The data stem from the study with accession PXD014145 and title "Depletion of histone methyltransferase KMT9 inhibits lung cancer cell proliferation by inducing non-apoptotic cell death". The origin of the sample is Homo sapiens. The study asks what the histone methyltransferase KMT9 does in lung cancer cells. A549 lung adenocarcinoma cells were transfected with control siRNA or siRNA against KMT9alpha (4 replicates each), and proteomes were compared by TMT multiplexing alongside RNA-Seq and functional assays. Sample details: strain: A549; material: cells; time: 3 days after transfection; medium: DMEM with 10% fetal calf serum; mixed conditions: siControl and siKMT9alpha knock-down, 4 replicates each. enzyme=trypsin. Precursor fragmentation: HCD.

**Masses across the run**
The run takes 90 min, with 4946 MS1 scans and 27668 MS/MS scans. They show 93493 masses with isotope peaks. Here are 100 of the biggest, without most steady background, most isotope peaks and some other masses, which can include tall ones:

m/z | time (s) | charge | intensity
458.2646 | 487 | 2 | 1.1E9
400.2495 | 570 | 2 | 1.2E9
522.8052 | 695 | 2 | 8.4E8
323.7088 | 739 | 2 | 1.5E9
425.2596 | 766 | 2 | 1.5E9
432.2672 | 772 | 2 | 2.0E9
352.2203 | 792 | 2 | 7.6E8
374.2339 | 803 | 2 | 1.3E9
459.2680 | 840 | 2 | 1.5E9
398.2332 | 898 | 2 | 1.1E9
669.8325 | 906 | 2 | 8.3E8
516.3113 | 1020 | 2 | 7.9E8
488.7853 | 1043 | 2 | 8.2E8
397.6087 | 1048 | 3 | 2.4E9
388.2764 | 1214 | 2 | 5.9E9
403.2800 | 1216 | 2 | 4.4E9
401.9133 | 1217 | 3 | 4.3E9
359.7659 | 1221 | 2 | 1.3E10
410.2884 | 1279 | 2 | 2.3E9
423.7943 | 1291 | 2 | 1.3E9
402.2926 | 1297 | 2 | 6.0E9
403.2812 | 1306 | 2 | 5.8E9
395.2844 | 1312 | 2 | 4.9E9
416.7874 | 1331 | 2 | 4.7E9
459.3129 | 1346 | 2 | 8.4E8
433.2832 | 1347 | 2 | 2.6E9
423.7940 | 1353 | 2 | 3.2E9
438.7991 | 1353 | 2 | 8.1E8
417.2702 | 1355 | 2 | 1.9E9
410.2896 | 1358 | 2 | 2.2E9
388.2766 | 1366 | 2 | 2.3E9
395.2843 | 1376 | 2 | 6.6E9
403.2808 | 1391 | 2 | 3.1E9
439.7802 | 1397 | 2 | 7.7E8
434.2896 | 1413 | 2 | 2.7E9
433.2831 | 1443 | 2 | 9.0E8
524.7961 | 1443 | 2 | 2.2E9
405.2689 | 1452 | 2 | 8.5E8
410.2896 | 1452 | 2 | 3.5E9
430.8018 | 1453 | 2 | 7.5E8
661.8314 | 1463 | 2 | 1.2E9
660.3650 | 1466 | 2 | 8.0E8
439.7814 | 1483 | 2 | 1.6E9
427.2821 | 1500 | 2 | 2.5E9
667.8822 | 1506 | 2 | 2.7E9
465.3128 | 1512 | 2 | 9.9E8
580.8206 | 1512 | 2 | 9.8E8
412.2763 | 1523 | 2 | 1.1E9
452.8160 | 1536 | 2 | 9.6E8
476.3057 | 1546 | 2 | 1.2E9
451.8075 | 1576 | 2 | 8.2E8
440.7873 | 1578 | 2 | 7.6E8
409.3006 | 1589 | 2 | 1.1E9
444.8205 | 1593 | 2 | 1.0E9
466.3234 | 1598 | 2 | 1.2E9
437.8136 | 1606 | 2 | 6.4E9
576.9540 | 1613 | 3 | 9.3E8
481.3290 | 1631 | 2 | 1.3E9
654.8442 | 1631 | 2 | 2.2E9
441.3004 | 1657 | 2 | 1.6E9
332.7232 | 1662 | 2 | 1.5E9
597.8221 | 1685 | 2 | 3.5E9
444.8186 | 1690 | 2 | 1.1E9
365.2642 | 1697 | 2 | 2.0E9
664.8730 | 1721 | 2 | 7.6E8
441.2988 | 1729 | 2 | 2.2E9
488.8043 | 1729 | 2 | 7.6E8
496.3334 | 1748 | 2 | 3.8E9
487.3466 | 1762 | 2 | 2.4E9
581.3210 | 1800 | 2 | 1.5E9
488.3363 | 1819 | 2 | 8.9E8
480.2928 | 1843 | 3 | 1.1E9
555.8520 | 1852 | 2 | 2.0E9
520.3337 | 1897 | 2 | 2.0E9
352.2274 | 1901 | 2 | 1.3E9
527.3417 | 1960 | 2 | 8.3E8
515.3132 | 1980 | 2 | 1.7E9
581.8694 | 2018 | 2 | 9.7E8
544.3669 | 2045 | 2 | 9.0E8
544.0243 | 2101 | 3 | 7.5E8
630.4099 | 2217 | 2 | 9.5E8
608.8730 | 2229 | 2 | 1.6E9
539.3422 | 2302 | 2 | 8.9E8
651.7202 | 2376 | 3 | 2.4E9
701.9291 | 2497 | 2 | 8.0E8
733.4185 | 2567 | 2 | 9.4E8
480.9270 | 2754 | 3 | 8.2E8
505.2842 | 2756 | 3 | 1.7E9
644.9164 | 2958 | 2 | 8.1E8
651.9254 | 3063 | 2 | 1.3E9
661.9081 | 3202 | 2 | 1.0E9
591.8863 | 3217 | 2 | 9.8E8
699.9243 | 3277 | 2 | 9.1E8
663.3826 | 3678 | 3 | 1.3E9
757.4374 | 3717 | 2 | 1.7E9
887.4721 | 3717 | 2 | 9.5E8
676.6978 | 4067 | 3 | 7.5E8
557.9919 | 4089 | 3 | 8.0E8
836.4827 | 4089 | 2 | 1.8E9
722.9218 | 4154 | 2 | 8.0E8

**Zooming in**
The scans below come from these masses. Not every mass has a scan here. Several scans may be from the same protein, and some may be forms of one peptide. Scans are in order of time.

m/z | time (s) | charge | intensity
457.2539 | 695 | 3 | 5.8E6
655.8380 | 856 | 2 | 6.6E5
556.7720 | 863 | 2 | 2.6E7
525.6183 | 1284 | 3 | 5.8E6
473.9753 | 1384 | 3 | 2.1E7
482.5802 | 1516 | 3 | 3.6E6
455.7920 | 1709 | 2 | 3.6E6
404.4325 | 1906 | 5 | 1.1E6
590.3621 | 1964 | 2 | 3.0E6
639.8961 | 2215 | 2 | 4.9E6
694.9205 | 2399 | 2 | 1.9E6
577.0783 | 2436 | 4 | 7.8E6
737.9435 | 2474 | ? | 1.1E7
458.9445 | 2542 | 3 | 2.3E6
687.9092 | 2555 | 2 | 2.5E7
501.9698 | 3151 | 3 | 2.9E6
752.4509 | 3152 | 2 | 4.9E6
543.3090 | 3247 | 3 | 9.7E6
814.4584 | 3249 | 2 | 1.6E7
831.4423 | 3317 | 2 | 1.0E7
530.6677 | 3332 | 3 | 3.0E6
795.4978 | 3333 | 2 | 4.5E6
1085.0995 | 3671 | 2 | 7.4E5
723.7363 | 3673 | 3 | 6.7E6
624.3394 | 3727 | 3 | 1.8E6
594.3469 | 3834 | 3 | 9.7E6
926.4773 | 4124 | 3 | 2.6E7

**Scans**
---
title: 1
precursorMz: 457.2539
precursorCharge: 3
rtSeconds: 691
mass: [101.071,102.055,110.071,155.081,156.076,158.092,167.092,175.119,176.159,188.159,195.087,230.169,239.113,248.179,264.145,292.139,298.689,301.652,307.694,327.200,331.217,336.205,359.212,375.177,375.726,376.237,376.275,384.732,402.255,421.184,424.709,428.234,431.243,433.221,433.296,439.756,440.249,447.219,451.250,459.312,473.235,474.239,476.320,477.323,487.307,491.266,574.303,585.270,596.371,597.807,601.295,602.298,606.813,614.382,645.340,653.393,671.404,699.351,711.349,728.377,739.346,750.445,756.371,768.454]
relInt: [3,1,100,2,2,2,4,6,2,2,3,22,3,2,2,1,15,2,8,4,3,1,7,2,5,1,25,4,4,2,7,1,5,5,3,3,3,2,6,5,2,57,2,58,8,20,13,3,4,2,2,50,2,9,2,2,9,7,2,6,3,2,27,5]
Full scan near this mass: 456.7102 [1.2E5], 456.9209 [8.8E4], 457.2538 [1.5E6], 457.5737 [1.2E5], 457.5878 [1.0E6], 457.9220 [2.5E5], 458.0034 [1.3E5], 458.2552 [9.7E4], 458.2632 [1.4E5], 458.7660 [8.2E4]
Assignment: [+229.1629]-EDQPGHTK[+229.1629] (confidence 99%)
Identified fragments:
ion	m/z
y_1	376.275
y_2	477.323
y_3	614.382
y_3²⁺	307.694
y_4	671.404
y_4²⁺	336.205
y_5	768.454
y_5²⁺	384.732
b_1	359.212
b_2	474.239
b_3	602.298
b_4	699.351
b_5	756.371
b_6²⁺	447.219
y_2-H2O	459.312
y_3-H2O	596.371
y_3-H2O²⁺	298.689
y_4-H2O	653.393
y_4-H2O²⁺	327.200
y_5-H2O	750.445
y_5-H2O²⁺	375.726
y_6-H2O²⁺	439.756
y_6-NH3²⁺	440.249
b_3-NH3	585.270
b_5-NH3	739.346
a_1	331.217
a_3	574.303
a_5	728.377
parent-H2O³⁺	451.250
internal PG	155.081
internal GH-CO	167.092
internal GH	195.087
internal HT	239.113
internal PGH	292.139
Q immonium	101.071
E immonium	102.055
H immonium	110.071
whole tag	230.169

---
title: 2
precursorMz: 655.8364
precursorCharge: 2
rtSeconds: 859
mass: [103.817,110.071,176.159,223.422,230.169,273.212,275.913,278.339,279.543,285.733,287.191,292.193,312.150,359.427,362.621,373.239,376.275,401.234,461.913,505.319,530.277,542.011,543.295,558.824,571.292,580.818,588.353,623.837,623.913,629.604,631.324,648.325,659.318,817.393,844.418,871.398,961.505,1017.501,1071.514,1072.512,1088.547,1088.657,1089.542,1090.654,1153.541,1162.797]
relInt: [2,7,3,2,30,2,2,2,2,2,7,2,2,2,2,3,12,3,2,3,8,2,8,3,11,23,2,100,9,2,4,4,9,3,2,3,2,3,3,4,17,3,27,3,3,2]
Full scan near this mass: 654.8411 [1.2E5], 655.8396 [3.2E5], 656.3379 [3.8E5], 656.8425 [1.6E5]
Assignment: [+229.1629]-GNEEM[+15.9949]EK[+229.1629] (confidence 90%)
Identified fragments:
ion	m/z
y_1	376.275
y_2	505.319
b_1	287.191
b_2	401.234
b_3	530.277
b_4	659.318
y_3-CH4SO	588.353
b_6-CH4SO	871.398
a_2	373.239
a_4	631.324
parent-CH4SO²⁺	623.837
whole tag	230.169

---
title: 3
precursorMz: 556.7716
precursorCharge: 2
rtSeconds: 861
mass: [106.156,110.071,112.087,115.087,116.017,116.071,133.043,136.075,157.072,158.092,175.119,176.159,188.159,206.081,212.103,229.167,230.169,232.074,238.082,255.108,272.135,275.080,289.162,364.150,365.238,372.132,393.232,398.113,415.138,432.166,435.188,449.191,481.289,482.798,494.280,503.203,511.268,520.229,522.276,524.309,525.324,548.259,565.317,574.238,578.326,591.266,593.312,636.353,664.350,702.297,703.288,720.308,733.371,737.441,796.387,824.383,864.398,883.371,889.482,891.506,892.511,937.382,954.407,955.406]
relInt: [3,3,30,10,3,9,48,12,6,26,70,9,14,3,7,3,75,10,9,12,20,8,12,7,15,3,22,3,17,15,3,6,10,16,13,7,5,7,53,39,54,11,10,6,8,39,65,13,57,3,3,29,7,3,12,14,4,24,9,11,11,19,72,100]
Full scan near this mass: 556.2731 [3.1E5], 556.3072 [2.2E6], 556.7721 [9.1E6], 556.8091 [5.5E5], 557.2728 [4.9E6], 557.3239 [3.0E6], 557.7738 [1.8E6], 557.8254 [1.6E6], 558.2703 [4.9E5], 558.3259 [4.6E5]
Assignment: [+229.1629]-YEAAC[+57.0215]NR (confidence 99%)
Identified fragments:
ion	m/z
y_1	175.119
y_2	289.162
y_3	449.191
y_4	520.229
y_5	591.266
y_6	720.308
b_1	393.232
b_2	522.276
b_3	593.312
b_4	664.350
b_5	824.383
y_1-NH3	158.092
y_2-NH3	272.135
y_3-NH3	432.166
y_4-NH3	503.203
y_5-NH3	574.238
y_6-H2O	702.297
y_6-NH3	703.288
a_1	365.238
a_2	494.280
a_3	565.317
a_4	636.353
a_5	796.387
parent-NH3²⁺	548.259
internal AC[+57.0215]	232.074
internal C[+57.0215]N	275.080
R-NH3 immonium	112.087
C(cam) immonium	133.043
Y immonium	136.075
whole tag	230.169

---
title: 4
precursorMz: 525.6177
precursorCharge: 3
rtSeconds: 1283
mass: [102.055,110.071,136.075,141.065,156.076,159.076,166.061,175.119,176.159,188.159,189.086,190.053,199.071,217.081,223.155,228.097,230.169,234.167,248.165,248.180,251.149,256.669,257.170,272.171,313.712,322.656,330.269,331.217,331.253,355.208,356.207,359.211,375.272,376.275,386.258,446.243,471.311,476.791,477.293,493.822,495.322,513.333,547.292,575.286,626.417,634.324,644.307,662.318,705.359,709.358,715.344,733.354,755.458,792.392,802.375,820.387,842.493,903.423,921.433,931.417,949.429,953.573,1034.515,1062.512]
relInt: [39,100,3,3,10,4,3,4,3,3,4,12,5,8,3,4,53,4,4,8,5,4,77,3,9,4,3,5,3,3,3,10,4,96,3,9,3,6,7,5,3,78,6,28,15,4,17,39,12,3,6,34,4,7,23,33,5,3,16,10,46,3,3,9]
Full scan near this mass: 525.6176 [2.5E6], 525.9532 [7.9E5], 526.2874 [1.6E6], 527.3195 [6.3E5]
Assignment: [+229.1629]-ESESASELHK[+229.1629] (confidence 99%)
Identified fragments:
ion	m/z
y_1	376.275
y_2	513.333
y_2²⁺	257.170
y_3	626.417
y_3²⁺	313.712
y_4	755.458
y_5	842.493
b_1	359.211
b_2	446.243
b_3	575.286
b_4	662.318
b_5	733.354
b_6	820.387
b_7	949.429
b_8	1062.512
y_2-H2O	495.322
b_4-H2O	644.307
b_5-H2O	715.344
b_6-H2O	802.375
b_7-H2O	931.417
a_1	331.217
a_3	547.292
a_4	634.324
a_5	705.359
a_6	792.392
a_7	921.433
a_8	1034.515
internal SA-H2O	141.065
internal SA	159.076
internal SE-CO	189.086
internal SE-H2O	199.071
internal SE	217.081
internal LH-CO	223.155
internal LH	251.149
E immonium	102.055
H immonium	110.071
whole tag	230.169

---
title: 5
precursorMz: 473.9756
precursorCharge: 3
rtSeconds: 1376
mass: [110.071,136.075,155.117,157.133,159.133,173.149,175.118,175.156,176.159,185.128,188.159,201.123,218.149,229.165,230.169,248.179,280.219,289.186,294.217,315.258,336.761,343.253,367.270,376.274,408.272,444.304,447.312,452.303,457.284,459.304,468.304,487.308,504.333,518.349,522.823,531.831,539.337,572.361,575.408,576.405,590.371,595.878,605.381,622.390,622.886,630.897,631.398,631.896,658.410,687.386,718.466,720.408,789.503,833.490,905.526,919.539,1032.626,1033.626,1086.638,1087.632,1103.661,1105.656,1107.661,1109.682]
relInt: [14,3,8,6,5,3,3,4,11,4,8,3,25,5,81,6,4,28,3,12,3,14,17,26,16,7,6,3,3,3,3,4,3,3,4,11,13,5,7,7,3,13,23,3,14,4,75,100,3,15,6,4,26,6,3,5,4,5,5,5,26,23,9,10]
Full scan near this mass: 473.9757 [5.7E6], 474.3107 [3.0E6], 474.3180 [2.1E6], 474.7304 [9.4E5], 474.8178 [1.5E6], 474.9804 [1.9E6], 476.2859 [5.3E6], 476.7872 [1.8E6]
Assignment: [+229.1629]-K[+229.1629]LDSAAK[+229.1629] (confidence 90%)
Identified fragments:
ion	m/z
y_1	376.274
y_2	447.312
y_3	518.349
y_4	605.381
y_5	720.408
y_6	833.490
b_1²⁺	294.217
b_3²⁺	408.272
b_5²⁺	487.308
b_6²⁺	522.823
parent-NH3³⁺	468.304
whole tag	230.169

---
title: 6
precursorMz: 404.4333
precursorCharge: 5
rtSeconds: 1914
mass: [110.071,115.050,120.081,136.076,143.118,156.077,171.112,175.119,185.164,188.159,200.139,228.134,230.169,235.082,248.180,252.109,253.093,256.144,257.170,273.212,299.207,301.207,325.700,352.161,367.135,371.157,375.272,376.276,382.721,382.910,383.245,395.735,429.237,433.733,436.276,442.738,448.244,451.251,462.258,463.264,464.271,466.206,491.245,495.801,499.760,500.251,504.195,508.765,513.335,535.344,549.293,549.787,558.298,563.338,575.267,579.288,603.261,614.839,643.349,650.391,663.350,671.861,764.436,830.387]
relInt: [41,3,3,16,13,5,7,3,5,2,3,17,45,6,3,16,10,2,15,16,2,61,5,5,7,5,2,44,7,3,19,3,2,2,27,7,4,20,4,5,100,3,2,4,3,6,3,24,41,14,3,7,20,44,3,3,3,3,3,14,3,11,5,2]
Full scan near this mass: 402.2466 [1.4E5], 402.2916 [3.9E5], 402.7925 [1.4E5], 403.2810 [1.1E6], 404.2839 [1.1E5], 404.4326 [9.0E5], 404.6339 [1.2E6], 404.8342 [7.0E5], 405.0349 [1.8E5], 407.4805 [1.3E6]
Assignment: [+229.1629]-AYVIGGLVDHNHHK[+229.1629] (confidence 99%)
Identified fragments:
ion	m/z
y_1	376.276
y_2	513.335
y_2²⁺	257.170
y_3	650.391
y_3²⁺	325.700
y_4	764.436
y_4²⁺	382.721
y_5²⁺	451.251
y_6²⁺	508.765
y_7²⁺	558.298
y_8²⁺	614.839
y_9²⁺	643.349
y_9³⁺	429.237
y_10²⁺	671.861
y_10³⁺	448.244
b_1	301.207
b_2	464.271
b_3	563.338
y_5-NH3²⁺	442.738
y_6-H2O²⁺	499.760
y_6-NH3²⁺	500.251
y_7-H2O²⁺	549.293
y_7-NH3²⁺	549.787
y_10-NH3²⁺	663.350
a_1	273.212
a_2	436.276
a_3	535.344
internal GG	115.050
internal IG-CO	143.118
internal IG	171.112
internal IGG	228.134
internal HN	252.109
internal DH	253.093
internal VDH	352.161
internal DHN	367.135
internal VDHN	466.206
internal DHNH	504.195
H immonium	110.071
Y immonium	136.076
whole tag	230.169

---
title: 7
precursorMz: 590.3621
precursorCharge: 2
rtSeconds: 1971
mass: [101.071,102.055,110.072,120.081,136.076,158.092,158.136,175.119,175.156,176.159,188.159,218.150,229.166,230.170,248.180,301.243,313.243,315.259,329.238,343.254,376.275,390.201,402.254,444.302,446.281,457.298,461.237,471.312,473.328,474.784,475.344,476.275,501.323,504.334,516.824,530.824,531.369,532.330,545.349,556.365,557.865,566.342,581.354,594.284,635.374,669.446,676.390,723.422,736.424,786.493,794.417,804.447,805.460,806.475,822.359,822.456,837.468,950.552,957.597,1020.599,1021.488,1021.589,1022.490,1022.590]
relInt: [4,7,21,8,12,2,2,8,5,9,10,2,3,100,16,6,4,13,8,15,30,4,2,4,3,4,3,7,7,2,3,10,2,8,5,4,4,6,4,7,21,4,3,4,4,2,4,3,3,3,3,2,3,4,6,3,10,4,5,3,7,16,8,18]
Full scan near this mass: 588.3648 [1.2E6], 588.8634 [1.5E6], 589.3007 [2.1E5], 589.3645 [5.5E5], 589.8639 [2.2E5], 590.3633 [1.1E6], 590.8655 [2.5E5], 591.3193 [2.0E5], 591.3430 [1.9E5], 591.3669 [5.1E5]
Assignment: unassigned

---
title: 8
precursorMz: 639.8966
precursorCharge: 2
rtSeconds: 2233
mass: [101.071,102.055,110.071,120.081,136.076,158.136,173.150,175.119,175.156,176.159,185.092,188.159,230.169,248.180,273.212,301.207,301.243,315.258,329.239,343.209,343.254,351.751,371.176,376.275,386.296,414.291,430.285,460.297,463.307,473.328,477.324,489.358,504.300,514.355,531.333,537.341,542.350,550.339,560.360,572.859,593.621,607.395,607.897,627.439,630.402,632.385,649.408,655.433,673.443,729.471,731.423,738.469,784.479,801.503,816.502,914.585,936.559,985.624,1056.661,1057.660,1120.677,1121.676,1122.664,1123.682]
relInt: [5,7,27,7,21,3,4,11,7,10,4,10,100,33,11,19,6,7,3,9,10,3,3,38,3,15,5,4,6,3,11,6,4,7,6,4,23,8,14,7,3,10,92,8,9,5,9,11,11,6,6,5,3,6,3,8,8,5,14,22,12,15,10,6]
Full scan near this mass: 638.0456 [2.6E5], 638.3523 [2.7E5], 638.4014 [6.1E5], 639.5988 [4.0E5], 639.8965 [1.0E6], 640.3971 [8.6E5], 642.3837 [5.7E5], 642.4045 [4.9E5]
Assignment: [+229.1629]-ALQLM[+15.9949]TK[+229.1629] (confidence 98%)
Identified fragments:
ion	m/z
y_1	376.275
y_2	477.324
b_1	301.207
b_2	414.291
b_3	542.350
b_4	655.433
y_2-NH3	460.297
y_3-CH4SO	560.360
y_4-CH4SO	673.443
y_5-CH4SO	801.503
y_6-CH4SO	914.585
b_5-CH4SO	738.469
a_1	273.212
a_2	386.296
a_3	514.355
a_4	627.439
parent-CH4SO²⁺	607.897
Q immonium	101.071
whole tag	230.169

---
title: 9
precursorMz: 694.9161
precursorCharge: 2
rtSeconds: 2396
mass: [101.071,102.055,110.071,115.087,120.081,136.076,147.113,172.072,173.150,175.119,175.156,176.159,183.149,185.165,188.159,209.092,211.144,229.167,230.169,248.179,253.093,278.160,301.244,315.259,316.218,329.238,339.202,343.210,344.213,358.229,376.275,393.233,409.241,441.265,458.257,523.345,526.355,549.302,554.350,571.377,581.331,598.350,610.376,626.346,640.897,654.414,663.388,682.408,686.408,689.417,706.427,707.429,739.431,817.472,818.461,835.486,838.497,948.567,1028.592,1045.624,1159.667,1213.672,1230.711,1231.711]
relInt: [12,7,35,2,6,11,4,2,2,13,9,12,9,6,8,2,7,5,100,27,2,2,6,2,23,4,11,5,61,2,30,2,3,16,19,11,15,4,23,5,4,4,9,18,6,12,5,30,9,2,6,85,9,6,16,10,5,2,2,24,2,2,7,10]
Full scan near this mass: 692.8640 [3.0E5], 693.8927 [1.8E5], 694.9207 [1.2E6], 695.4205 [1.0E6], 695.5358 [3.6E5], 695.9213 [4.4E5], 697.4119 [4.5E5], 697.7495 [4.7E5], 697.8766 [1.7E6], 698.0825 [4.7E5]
Assignment: [+229.1629]-NPIQPSFK[+229.1629] (confidence 99%)
Identified fragments:
ion	m/z
y_1	376.275
y_2	523.345
y_3	610.376
y_4	707.429
y_5	835.486
y_6	948.567
y_7	1045.624
b_1	344.213
b_2	441.265
b_3	554.350
b_4	682.408
y_4-H2O	689.417
y_5-H2O	817.472
y_5-NH3	818.461
y_5-H2O²⁺	409.241
y_7-NH3	1028.592
a_1	316.218
a_3	526.355
a_4	654.414
parent-NH3²⁺	686.408
internal PI-CO	183.149
internal PI	211.144
internal PIQ	339.202
Q immonium	101.071
F immonium	120.081
whole tag	230.169

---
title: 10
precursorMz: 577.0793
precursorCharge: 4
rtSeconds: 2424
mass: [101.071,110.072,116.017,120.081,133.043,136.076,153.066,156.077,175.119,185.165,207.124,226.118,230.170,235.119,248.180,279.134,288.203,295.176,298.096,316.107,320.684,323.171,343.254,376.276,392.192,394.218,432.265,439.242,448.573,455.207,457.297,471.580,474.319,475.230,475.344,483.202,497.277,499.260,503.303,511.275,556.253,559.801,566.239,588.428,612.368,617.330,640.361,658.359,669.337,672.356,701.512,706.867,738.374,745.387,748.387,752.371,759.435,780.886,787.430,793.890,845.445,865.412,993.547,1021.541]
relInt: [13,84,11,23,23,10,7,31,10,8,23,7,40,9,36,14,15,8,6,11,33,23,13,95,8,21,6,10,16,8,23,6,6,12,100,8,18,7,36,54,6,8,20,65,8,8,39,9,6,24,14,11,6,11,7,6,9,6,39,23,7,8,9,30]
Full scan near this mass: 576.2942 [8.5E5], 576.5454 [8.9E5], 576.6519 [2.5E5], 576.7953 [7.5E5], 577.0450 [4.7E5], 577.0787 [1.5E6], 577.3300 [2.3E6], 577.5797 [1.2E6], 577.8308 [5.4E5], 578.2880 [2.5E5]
Assignment: [+229.1629]-TTAHFPHPPQC[+57.0215]TLLVK[+229.1629] (confidence 99%)
Identified fragments:
ion	m/z
y_1	376.276
y_2	475.344
y_3	588.428
y_4	701.512
b_2	432.265
b_3	503.303
b_4	640.361
b_4²⁺	320.684
b_5	787.430
b_5²⁺	394.218
b_7	1021.541
b_7²⁺	511.275
b_8²⁺	559.801
b_10²⁺	672.356
b_10³⁺	448.573
b_11²⁺	752.371
b_12-H2O²⁺	793.890
a_4	612.368
a_5	759.435
a_7	993.547
internal PH-CO	207.124
internal PQ	226.118
internal PH	235.119
internal PPQ	323.171
internal PPQC[+57.0215]	483.202
Q immonium	101.071
H immonium	110.072
F immonium	120.081
C(cam) immonium	133.043
whole tag	230.170

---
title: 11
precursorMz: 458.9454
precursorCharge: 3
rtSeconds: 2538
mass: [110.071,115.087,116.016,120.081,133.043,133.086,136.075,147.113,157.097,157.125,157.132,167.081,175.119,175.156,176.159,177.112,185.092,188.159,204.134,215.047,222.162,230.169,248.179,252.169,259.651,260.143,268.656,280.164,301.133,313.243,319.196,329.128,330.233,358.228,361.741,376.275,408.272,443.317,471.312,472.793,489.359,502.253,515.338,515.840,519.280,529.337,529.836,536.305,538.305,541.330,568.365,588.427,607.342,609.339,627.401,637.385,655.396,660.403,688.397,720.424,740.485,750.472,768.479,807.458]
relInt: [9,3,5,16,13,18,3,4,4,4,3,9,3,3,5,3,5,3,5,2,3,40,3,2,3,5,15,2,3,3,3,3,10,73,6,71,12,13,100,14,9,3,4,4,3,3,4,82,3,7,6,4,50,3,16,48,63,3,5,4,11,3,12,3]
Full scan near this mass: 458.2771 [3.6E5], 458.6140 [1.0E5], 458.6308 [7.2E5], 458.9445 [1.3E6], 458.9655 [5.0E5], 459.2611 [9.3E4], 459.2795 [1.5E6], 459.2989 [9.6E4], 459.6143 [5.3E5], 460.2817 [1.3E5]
Assignment: [+229.1629]-QLPSLAC[+57.0215]K[+229.1629] (confidence 99%)
Identified fragments:
ion	m/z
y_1	376.275
y_2	536.305
y_2²⁺	268.656
y_3	607.342
y_4	720.424
y_5	807.458
b_1	358.228
b_2	471.312
b_3	568.365
b_4	655.396
b_5	768.479
y_2-NH3	519.280
y_2-NH3²⁺	260.143
b_4-H2O	637.385
b_5-H2O	750.472
a_1	330.233
a_2	443.317
a_4	627.401
a_5	740.485
internal PS-CO	157.097
internal PS-H2O	167.081
internal PS	185.092
C(cam) immonium	133.043
whole tag	230.169

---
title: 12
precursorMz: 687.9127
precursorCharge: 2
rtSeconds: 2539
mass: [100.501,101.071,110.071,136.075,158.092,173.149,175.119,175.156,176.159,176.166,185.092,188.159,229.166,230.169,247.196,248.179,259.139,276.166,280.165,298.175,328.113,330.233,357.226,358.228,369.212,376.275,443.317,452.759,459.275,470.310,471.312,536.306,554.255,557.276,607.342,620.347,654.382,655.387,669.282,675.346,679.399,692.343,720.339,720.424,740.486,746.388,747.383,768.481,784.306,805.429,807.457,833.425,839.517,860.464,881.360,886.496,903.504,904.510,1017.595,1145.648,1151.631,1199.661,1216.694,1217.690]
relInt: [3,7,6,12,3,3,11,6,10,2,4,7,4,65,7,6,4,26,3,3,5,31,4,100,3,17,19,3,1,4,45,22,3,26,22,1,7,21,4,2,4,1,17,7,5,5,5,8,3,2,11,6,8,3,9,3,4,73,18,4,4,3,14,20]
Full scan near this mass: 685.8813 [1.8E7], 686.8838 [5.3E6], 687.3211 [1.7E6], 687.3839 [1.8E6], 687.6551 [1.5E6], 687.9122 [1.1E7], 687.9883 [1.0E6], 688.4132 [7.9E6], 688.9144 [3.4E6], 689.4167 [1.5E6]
The same neutral mass as scan 11, in a different charge state and at about the same time. Shared peaks include scan 11's b_1, b_2, b_5, y_1, y_2, y_3, y_4 and y_5.
Assignment: [+229.1629]-QLPSLAC[+57.0215]K[+229.1629] (confidence 99%)
Identified fragments:
ion	m/z
y_1	376.275
y_2	536.306
y_3	607.342
y_4	720.424
y_5	807.457
y_6	904.510
y_6²⁺	452.759
y_7	1017.595
b_1	358.228
b_2	471.312
b_5	768.481
b_6	839.517
y_6-H2O	886.496
a_1	330.233
a_2	443.317
a_5	740.486
parent-NH3²⁺	679.399
internal PS	185.092
internal LPS-H2O	280.165
internal LPS	298.175
internal PSLA	369.212
Q immonium	101.071
whole tag	230.169

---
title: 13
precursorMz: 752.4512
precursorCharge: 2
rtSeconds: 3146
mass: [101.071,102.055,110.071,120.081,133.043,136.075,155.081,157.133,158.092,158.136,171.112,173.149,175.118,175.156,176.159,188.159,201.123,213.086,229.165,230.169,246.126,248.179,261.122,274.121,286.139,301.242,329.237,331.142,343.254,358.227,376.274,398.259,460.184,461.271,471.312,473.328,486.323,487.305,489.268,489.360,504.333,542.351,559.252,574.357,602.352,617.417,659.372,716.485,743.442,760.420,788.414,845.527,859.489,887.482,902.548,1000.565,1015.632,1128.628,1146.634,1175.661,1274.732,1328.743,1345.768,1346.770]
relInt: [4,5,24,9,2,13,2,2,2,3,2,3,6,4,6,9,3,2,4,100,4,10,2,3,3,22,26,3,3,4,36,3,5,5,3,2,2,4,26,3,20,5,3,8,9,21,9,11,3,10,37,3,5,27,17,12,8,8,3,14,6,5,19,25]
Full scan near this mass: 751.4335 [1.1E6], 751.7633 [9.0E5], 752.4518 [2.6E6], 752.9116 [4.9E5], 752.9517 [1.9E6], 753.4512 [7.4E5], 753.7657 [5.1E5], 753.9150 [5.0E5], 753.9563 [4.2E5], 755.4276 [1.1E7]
Assignment: [+229.1629]-VC[+57.0215]LGEVLQK[+229.1629] (confidence 99%)
Identified fragments:
ion	m/z
y_1	376.274
y_2	504.333
y_3	617.417
y_4	716.485
y_5	845.527
y_6	902.548
y_7	1015.632
y_8	1175.661
b_1	329.237
b_2	489.268
b_3	602.352
b_4	659.372
b_5	788.414
b_6	887.482
b_7	1000.565
b_8	1128.628
y_2-H2O	486.323
y_2-NH3	487.305
a_1	301.242
a_2	461.271
a_3	574.357
a_5	760.420
a_6	859.489
parent-H2O²⁺	743.442
internal LG	171.112
internal C[+57.0215]L-CO	246.126
internal C[+57.0215]L	274.121
internal GEV	286.139
internal C[+57.0215]LG	331.142
internal C[+57.0215]LGE	460.184
Q immonium	101.071
E immonium	102.055
C(cam) immonium	133.043
whole tag	230.169

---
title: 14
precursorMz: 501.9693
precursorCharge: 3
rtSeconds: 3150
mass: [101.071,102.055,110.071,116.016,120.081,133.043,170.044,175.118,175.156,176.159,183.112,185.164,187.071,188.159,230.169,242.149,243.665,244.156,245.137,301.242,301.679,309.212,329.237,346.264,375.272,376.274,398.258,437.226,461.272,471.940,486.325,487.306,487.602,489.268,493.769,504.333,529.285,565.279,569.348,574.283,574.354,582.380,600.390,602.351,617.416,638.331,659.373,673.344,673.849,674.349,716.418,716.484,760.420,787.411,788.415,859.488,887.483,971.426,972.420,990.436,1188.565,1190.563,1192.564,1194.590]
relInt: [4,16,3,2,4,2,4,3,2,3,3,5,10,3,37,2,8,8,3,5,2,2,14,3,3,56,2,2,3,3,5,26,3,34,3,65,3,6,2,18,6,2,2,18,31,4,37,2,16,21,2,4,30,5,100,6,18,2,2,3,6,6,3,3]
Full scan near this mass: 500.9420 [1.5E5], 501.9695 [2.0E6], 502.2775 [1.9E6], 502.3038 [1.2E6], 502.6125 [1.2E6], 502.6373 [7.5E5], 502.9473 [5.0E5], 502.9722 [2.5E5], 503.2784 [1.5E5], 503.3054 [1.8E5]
The same neutral mass as scan 13, at another charge and at about the same time. Shared peaks include that scan's b_3, b_4, b_5, b_6, y_1, y_2, y_3 and y_4.
Assignment: [+229.1629]-VC[+57.0215]LGEVLQK[+229.1629] (confidence 99%)
Identified fragments:
ion	m/z
y_1	376.274
y_2	504.333
y_3	617.416
y_3²⁺	309.212
y_4	716.484
b_1	329.237
b_2	489.268
b_3	602.351
b_4	659.373
b_5	788.415
b_6	887.483
y_2-H2O	486.325
y_2-NH3	487.306
y_2-NH3²⁺	244.156
y_3-NH3	600.390
a_1	301.242
a_2	461.272
a_3	574.354
a_5	760.420
a_6	859.488
internal GE	187.071
internal LQ	242.149
Q immonium	101.071
E immonium	102.055
C(cam) immonium	133.043
whole tag	230.169

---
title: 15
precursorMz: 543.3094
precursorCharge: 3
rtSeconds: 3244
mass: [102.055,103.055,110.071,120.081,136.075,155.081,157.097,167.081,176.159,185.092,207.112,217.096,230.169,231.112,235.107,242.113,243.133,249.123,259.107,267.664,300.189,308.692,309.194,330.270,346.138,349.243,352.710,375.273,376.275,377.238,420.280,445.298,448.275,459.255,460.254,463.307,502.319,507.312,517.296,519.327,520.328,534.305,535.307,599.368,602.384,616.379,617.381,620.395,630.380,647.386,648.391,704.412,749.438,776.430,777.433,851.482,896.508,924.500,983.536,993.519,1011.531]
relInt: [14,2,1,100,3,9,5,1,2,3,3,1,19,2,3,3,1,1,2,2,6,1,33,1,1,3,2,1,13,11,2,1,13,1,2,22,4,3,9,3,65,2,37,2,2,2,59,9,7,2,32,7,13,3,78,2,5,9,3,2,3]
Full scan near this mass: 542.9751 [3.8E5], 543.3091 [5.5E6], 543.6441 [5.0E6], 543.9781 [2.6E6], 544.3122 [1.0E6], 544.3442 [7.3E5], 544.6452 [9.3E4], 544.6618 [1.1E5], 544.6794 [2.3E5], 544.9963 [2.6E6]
Assignment: [+229.1629]-FASLEFSPGSK[+229.1629] (confidence 99%)
Identified fragments:
ion	m/z
y_1	376.275
y_2	463.307
y_3	520.328
y_4	617.381
y_4²⁺	309.194
y_5	704.412
y_5²⁺	352.710
y_6	851.482
b_1	377.238
b_2	448.275
b_3	535.307
b_4	648.391
b_5	777.433
b_6	924.500
b_7	1011.531
y_2-H2O	445.298
y_3-H2O	502.319
y_4-H2O	599.368
y_4-H2O²⁺	300.189
b_3-H2O	517.296
b_4-H2O	630.380
b_7-H2O	993.519
a_1	349.243
a_2	420.280
a_3	507.312
a_4	620.395
a_5	749.438
a_6	896.508
a_7	983.536
internal PG	155.081
internal SP-CO	157.097
internal SP-H2O	167.081
internal SP	185.092
internal FS-CO	207.112
internal FS-H2O	217.096
internal FS	235.107
internal SPG	242.113
internal LE	243.133
E immonium	102.055
F immonium	120.081
whole tag	230.169

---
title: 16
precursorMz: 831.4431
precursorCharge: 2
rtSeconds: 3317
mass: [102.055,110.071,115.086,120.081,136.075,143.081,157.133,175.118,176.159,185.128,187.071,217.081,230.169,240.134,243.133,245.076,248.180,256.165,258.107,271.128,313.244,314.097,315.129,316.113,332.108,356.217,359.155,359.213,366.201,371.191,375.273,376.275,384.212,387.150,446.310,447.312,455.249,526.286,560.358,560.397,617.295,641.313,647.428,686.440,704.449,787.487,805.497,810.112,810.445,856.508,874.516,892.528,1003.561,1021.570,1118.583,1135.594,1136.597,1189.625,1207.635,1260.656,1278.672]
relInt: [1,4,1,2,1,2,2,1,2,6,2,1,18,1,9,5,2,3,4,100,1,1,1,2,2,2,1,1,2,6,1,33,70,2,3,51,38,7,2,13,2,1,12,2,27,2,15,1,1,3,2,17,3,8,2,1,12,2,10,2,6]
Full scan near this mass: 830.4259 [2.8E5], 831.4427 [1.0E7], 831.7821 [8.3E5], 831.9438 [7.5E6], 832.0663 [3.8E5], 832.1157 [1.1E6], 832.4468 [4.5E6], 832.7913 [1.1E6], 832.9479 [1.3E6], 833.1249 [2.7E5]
Assignment: none found

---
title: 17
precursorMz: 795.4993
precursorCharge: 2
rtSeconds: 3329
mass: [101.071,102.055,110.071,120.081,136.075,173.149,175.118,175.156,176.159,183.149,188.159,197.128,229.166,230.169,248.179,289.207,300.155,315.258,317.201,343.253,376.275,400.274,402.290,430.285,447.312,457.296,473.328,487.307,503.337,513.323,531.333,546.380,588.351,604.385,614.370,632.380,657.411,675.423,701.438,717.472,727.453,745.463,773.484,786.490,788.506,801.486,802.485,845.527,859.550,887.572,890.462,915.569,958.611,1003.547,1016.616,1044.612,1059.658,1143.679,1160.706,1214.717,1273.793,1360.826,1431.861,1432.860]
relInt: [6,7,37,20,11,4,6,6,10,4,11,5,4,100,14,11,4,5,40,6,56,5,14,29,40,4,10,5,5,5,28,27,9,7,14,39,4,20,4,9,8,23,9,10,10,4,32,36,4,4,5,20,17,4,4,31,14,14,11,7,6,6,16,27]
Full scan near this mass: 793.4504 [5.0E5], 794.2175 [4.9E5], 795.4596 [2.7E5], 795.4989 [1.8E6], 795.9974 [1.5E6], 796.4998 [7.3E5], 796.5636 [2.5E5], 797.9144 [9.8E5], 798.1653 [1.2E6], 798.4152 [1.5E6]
Assignment: [+229.1629]-SLTTLGLEVAK[+229.1629] (confidence 99%)
Identified fragments:
ion	m/z
y_1	376.275
y_2	447.312
y_3	546.380
y_4	675.423
y_5	788.506
y_6	845.527
y_7	958.611
y_8	1059.658
y_9	1160.706
y_10	1273.793
b_1	317.201
b_2	430.285
b_3	531.333
b_4	632.380
b_5	745.463
b_6	802.485
b_7	915.569
b_8	1044.612
b_9	1143.679
b_10	1214.717
y_4-H2O	657.411
b_3-H2O	513.323
b_4-H2O	614.370
b_5-H2O	727.453
a_1	289.207
a_2	402.290
a_3	503.337
a_4	604.385
a_5	717.472
a_7	887.572
a_8	1016.616
parent-H2O²⁺	786.490
internal GLE	300.155
E immonium	102.055
whole tag	230.169

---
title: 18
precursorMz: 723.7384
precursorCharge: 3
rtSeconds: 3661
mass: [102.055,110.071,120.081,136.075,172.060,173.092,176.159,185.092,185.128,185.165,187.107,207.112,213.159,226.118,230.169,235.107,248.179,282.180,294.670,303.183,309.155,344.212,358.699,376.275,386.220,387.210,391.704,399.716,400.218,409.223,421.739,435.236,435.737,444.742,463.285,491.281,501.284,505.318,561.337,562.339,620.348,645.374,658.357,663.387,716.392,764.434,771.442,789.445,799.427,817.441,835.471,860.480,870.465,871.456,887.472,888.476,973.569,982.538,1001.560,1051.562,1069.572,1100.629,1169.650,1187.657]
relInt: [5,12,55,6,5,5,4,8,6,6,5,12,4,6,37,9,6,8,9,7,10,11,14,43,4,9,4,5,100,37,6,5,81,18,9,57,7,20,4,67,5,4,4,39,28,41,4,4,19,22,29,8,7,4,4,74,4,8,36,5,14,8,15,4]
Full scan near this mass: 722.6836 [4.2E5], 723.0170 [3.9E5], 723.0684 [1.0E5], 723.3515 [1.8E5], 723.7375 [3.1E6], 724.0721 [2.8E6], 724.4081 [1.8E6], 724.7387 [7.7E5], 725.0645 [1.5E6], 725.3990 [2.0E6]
Assignment: [+229.1629]-NFPQTALVSFATTGEK[+229.1629] (confidence 99%)
Identified fragments:
ion	m/z
y_1	376.275
y_2	505.318
y_3	562.339
y_4	663.387
y_5	764.434
y_6	835.471
y_7	982.538
y_8	1069.572
b_1	344.212
b_2	491.281
b_4	716.392
b_5	817.441
b_6	888.476
b_7	1001.560
b_8	1100.629
b_9	1187.657
y_4-H2O	645.374
y_8-H2O	1051.562
b_5-H2O	799.427
b_6-H2O	870.465
b_6-NH3	871.456
b_9-H2O	1169.650
a_2	463.285
a_5	789.445
a_6	860.480
a_7	973.569
internal TA	173.092
internal AL	185.128
internal LV-CO	185.165
internal VS	187.107
internal SF-CO	207.112
internal LV	213.159
internal PQ	226.118
internal SF	235.107
E immonium	102.055
F immonium	120.081
whole tag	230.169

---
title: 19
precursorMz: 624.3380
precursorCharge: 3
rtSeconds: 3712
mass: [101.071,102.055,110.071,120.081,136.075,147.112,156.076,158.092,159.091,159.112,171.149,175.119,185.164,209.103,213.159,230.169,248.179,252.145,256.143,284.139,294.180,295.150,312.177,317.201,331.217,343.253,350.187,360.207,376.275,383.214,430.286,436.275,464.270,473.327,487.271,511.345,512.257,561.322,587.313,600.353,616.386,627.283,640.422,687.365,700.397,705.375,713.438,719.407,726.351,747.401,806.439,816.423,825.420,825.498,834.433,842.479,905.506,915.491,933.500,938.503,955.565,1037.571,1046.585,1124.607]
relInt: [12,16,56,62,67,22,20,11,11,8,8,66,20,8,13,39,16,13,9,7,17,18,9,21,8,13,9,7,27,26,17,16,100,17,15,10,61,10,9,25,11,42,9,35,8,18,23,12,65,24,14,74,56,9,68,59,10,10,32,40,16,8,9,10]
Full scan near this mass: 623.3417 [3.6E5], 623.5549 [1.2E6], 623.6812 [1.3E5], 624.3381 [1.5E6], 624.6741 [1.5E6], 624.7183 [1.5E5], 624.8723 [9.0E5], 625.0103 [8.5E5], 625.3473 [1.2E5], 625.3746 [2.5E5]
Assignment: [+229.1629]-SFPWSVLVVDEAHR (confidence 99%)
Identified fragments:
ion	m/z
y_1	175.119
y_2	312.177
y_3	383.214
y_4	512.257
y_5	627.283
y_6	726.351
y_7	825.420
y_8	938.503
y_9	1037.571
y_10	1124.607
b_1	317.201
b_2	464.270
b_3	561.322
b_4	747.401
b_5	834.433
b_6	933.500
b_7	1046.585
y_1-NH3	158.092
y_2-NH3	295.150
b_5-H2O	816.423
b_6-H2O	915.491
a_2	436.275
a_4	719.407
a_5	806.439
a_6	905.506
internal VL-CO	185.164
internal AH	209.103
internal VL	213.159
internal PW-CO	256.143
internal PW	284.139
E immonium	102.055
H immonium	110.071
F immonium	120.081
W immonium	159.091
whole tag	230.169

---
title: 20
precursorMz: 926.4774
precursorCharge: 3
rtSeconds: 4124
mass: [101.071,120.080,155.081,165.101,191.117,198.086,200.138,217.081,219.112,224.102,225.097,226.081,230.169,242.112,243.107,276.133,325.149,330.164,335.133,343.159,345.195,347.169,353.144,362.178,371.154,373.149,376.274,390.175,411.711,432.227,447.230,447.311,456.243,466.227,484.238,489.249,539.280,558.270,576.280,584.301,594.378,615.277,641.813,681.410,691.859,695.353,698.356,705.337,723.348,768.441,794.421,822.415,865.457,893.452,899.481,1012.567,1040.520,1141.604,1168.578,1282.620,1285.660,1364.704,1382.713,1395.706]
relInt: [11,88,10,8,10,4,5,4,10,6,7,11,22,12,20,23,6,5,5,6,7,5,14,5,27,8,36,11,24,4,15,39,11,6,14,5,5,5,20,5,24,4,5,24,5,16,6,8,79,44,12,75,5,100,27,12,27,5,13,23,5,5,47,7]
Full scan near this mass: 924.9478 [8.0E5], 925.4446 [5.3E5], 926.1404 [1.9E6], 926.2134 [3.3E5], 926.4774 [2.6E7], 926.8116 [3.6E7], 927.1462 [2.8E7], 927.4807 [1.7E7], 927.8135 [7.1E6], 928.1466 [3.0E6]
Assignment: [+229.1629]-DSGSFVAFQNIPGSELMSSFAK[+229.1629] (confidence 99%)
Identified fragments:
ion	m/z
y_1	376.274
y_2	447.311
y_3	594.378
y_4	681.410
y_5	768.441
y_6	899.481
y_7	1012.567
y_8	1141.604
y_10	1285.660
y_11	1382.713
y_11²⁺	691.859
b_1	345.195
b_2	432.227
b_3	489.249
b_4	576.280
b_5	723.348
b_6	822.415
b_7	893.452
b_8	1040.520
b_9	1168.578
b_10	1282.620
b_11	1395.706
y_11-H2O	1364.704
b_4-H2O	558.270
b_5-H2O	705.337
a_5	695.353
a_6	794.421
a_7	865.457
internal PG	155.081
internal AF-CO	191.117
internal SE	217.081
internal AF	219.112
internal PGS-H2O	224.102
internal PGS	242.112
internal QN	243.107
internal FQ	276.133
internal SEL	330.164
internal AFQ	347.169
internal PGSE	371.154
internal FQN	390.175
internal PGSEL	484.238
internal PGSELM	615.277
Q immonium	101.071
F immonium	120.080
whole tag	230.169

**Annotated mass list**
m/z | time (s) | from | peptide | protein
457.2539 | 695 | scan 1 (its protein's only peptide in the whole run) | [+229.1629]-EDQPGHTK[+229.1629] | ZNF592 (rests on one peptide)
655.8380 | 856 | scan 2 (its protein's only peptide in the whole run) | [+229.1629]-GNEEM[+15.9949]EK[+229.1629] | ATG14 (rests on one peptide)
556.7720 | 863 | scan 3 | [+229.1629]-YEAAC[+57.0215]NR | ILKAP
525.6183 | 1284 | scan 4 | [+229.1629]-ESESASELHK[+229.1629] | CHD1L
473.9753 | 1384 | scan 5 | [+229.1629]-K[+229.1629]LDSAAK[+229.1629] | DCTN1
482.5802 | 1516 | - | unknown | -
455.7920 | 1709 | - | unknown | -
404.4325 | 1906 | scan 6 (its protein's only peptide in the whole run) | [+229.1629]-AYVIGGLVDHNHHK[+229.1629] | TRMT10A (rests on one peptide)
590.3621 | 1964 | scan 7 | unknown | -
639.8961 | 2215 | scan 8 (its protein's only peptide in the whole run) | [+229.1629]-ALQLM[+15.9949]TK[+229.1629] | THG1L (rests on one peptide)
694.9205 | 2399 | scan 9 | [+229.1629]-NPIQPSFK[+229.1629] | MTNAP1
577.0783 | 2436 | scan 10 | [+229.1629]-TTAHFPHPPQC[+57.0215]TLLVK[+229.1629] | EMC1
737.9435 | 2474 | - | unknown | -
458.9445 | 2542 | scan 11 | [+229.1629]-QLPSLAC[+57.0215]K[+229.1629] | TMPO
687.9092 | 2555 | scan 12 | [+229.1629]-QLPSLAC[+57.0215]K[+229.1629] | TMPO
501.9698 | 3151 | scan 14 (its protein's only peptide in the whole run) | [+229.1629]-VC[+57.0215]LGEVLQK[+229.1629] | POLR1A (rests on one peptide)
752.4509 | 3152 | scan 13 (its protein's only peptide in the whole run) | [+229.1629]-VC[+57.0215]LGEVLQK[+229.1629] | POLR1A (rests on one peptide)
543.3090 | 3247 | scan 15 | [+229.1629]-FASLEFSPGSK[+229.1629] | EMC1
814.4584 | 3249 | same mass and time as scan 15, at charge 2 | [+229.1629]-FASLEFSPGSK[+229.1629] | EMC1
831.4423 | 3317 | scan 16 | unknown | -
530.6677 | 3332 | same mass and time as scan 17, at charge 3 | [+229.1629]-SLTTLGLEVAK[+229.1629] | TMPO
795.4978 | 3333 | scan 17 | [+229.1629]-SLTTLGLEVAK[+229.1629] | TMPO
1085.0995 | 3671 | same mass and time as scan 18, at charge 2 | [+229.1629]-NFPQTALVSFATTGEK[+229.1629] | EMC1
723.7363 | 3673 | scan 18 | [+229.1629]-NFPQTALVSFATTGEK[+229.1629] | EMC1
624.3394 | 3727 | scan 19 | [+229.1629]-SFPWSVLVVDEAHR | CHD1L
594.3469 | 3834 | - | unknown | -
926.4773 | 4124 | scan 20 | [+229.1629]-DSGSFVAFQNIPGSELMSSFAK[+229.1629] | TMPO

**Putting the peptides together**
- Scans 4 and 19: 2 peptides of Chromodomain-helicase-DNA-binding protein 1-like (CHD1L, Q86WJ1). These scans cover residues 165-178 and 243-252 of its 897 residues.
- Scans 10, 15 and 18: 3 peptides of ER membrane protein complex subunit 1 (EMC1, Q8N766). These scans cover residues 42-52, 315-330 and 577-592 of its 993 residues.
- Scans 11, 12, 17 and 20: 3 peptides of Lamina-associated polypeptide 2, isoform alpha (TMPO, P42166). These scans cover residues 441-462, 468-478 and 512-519 of its 694 residues.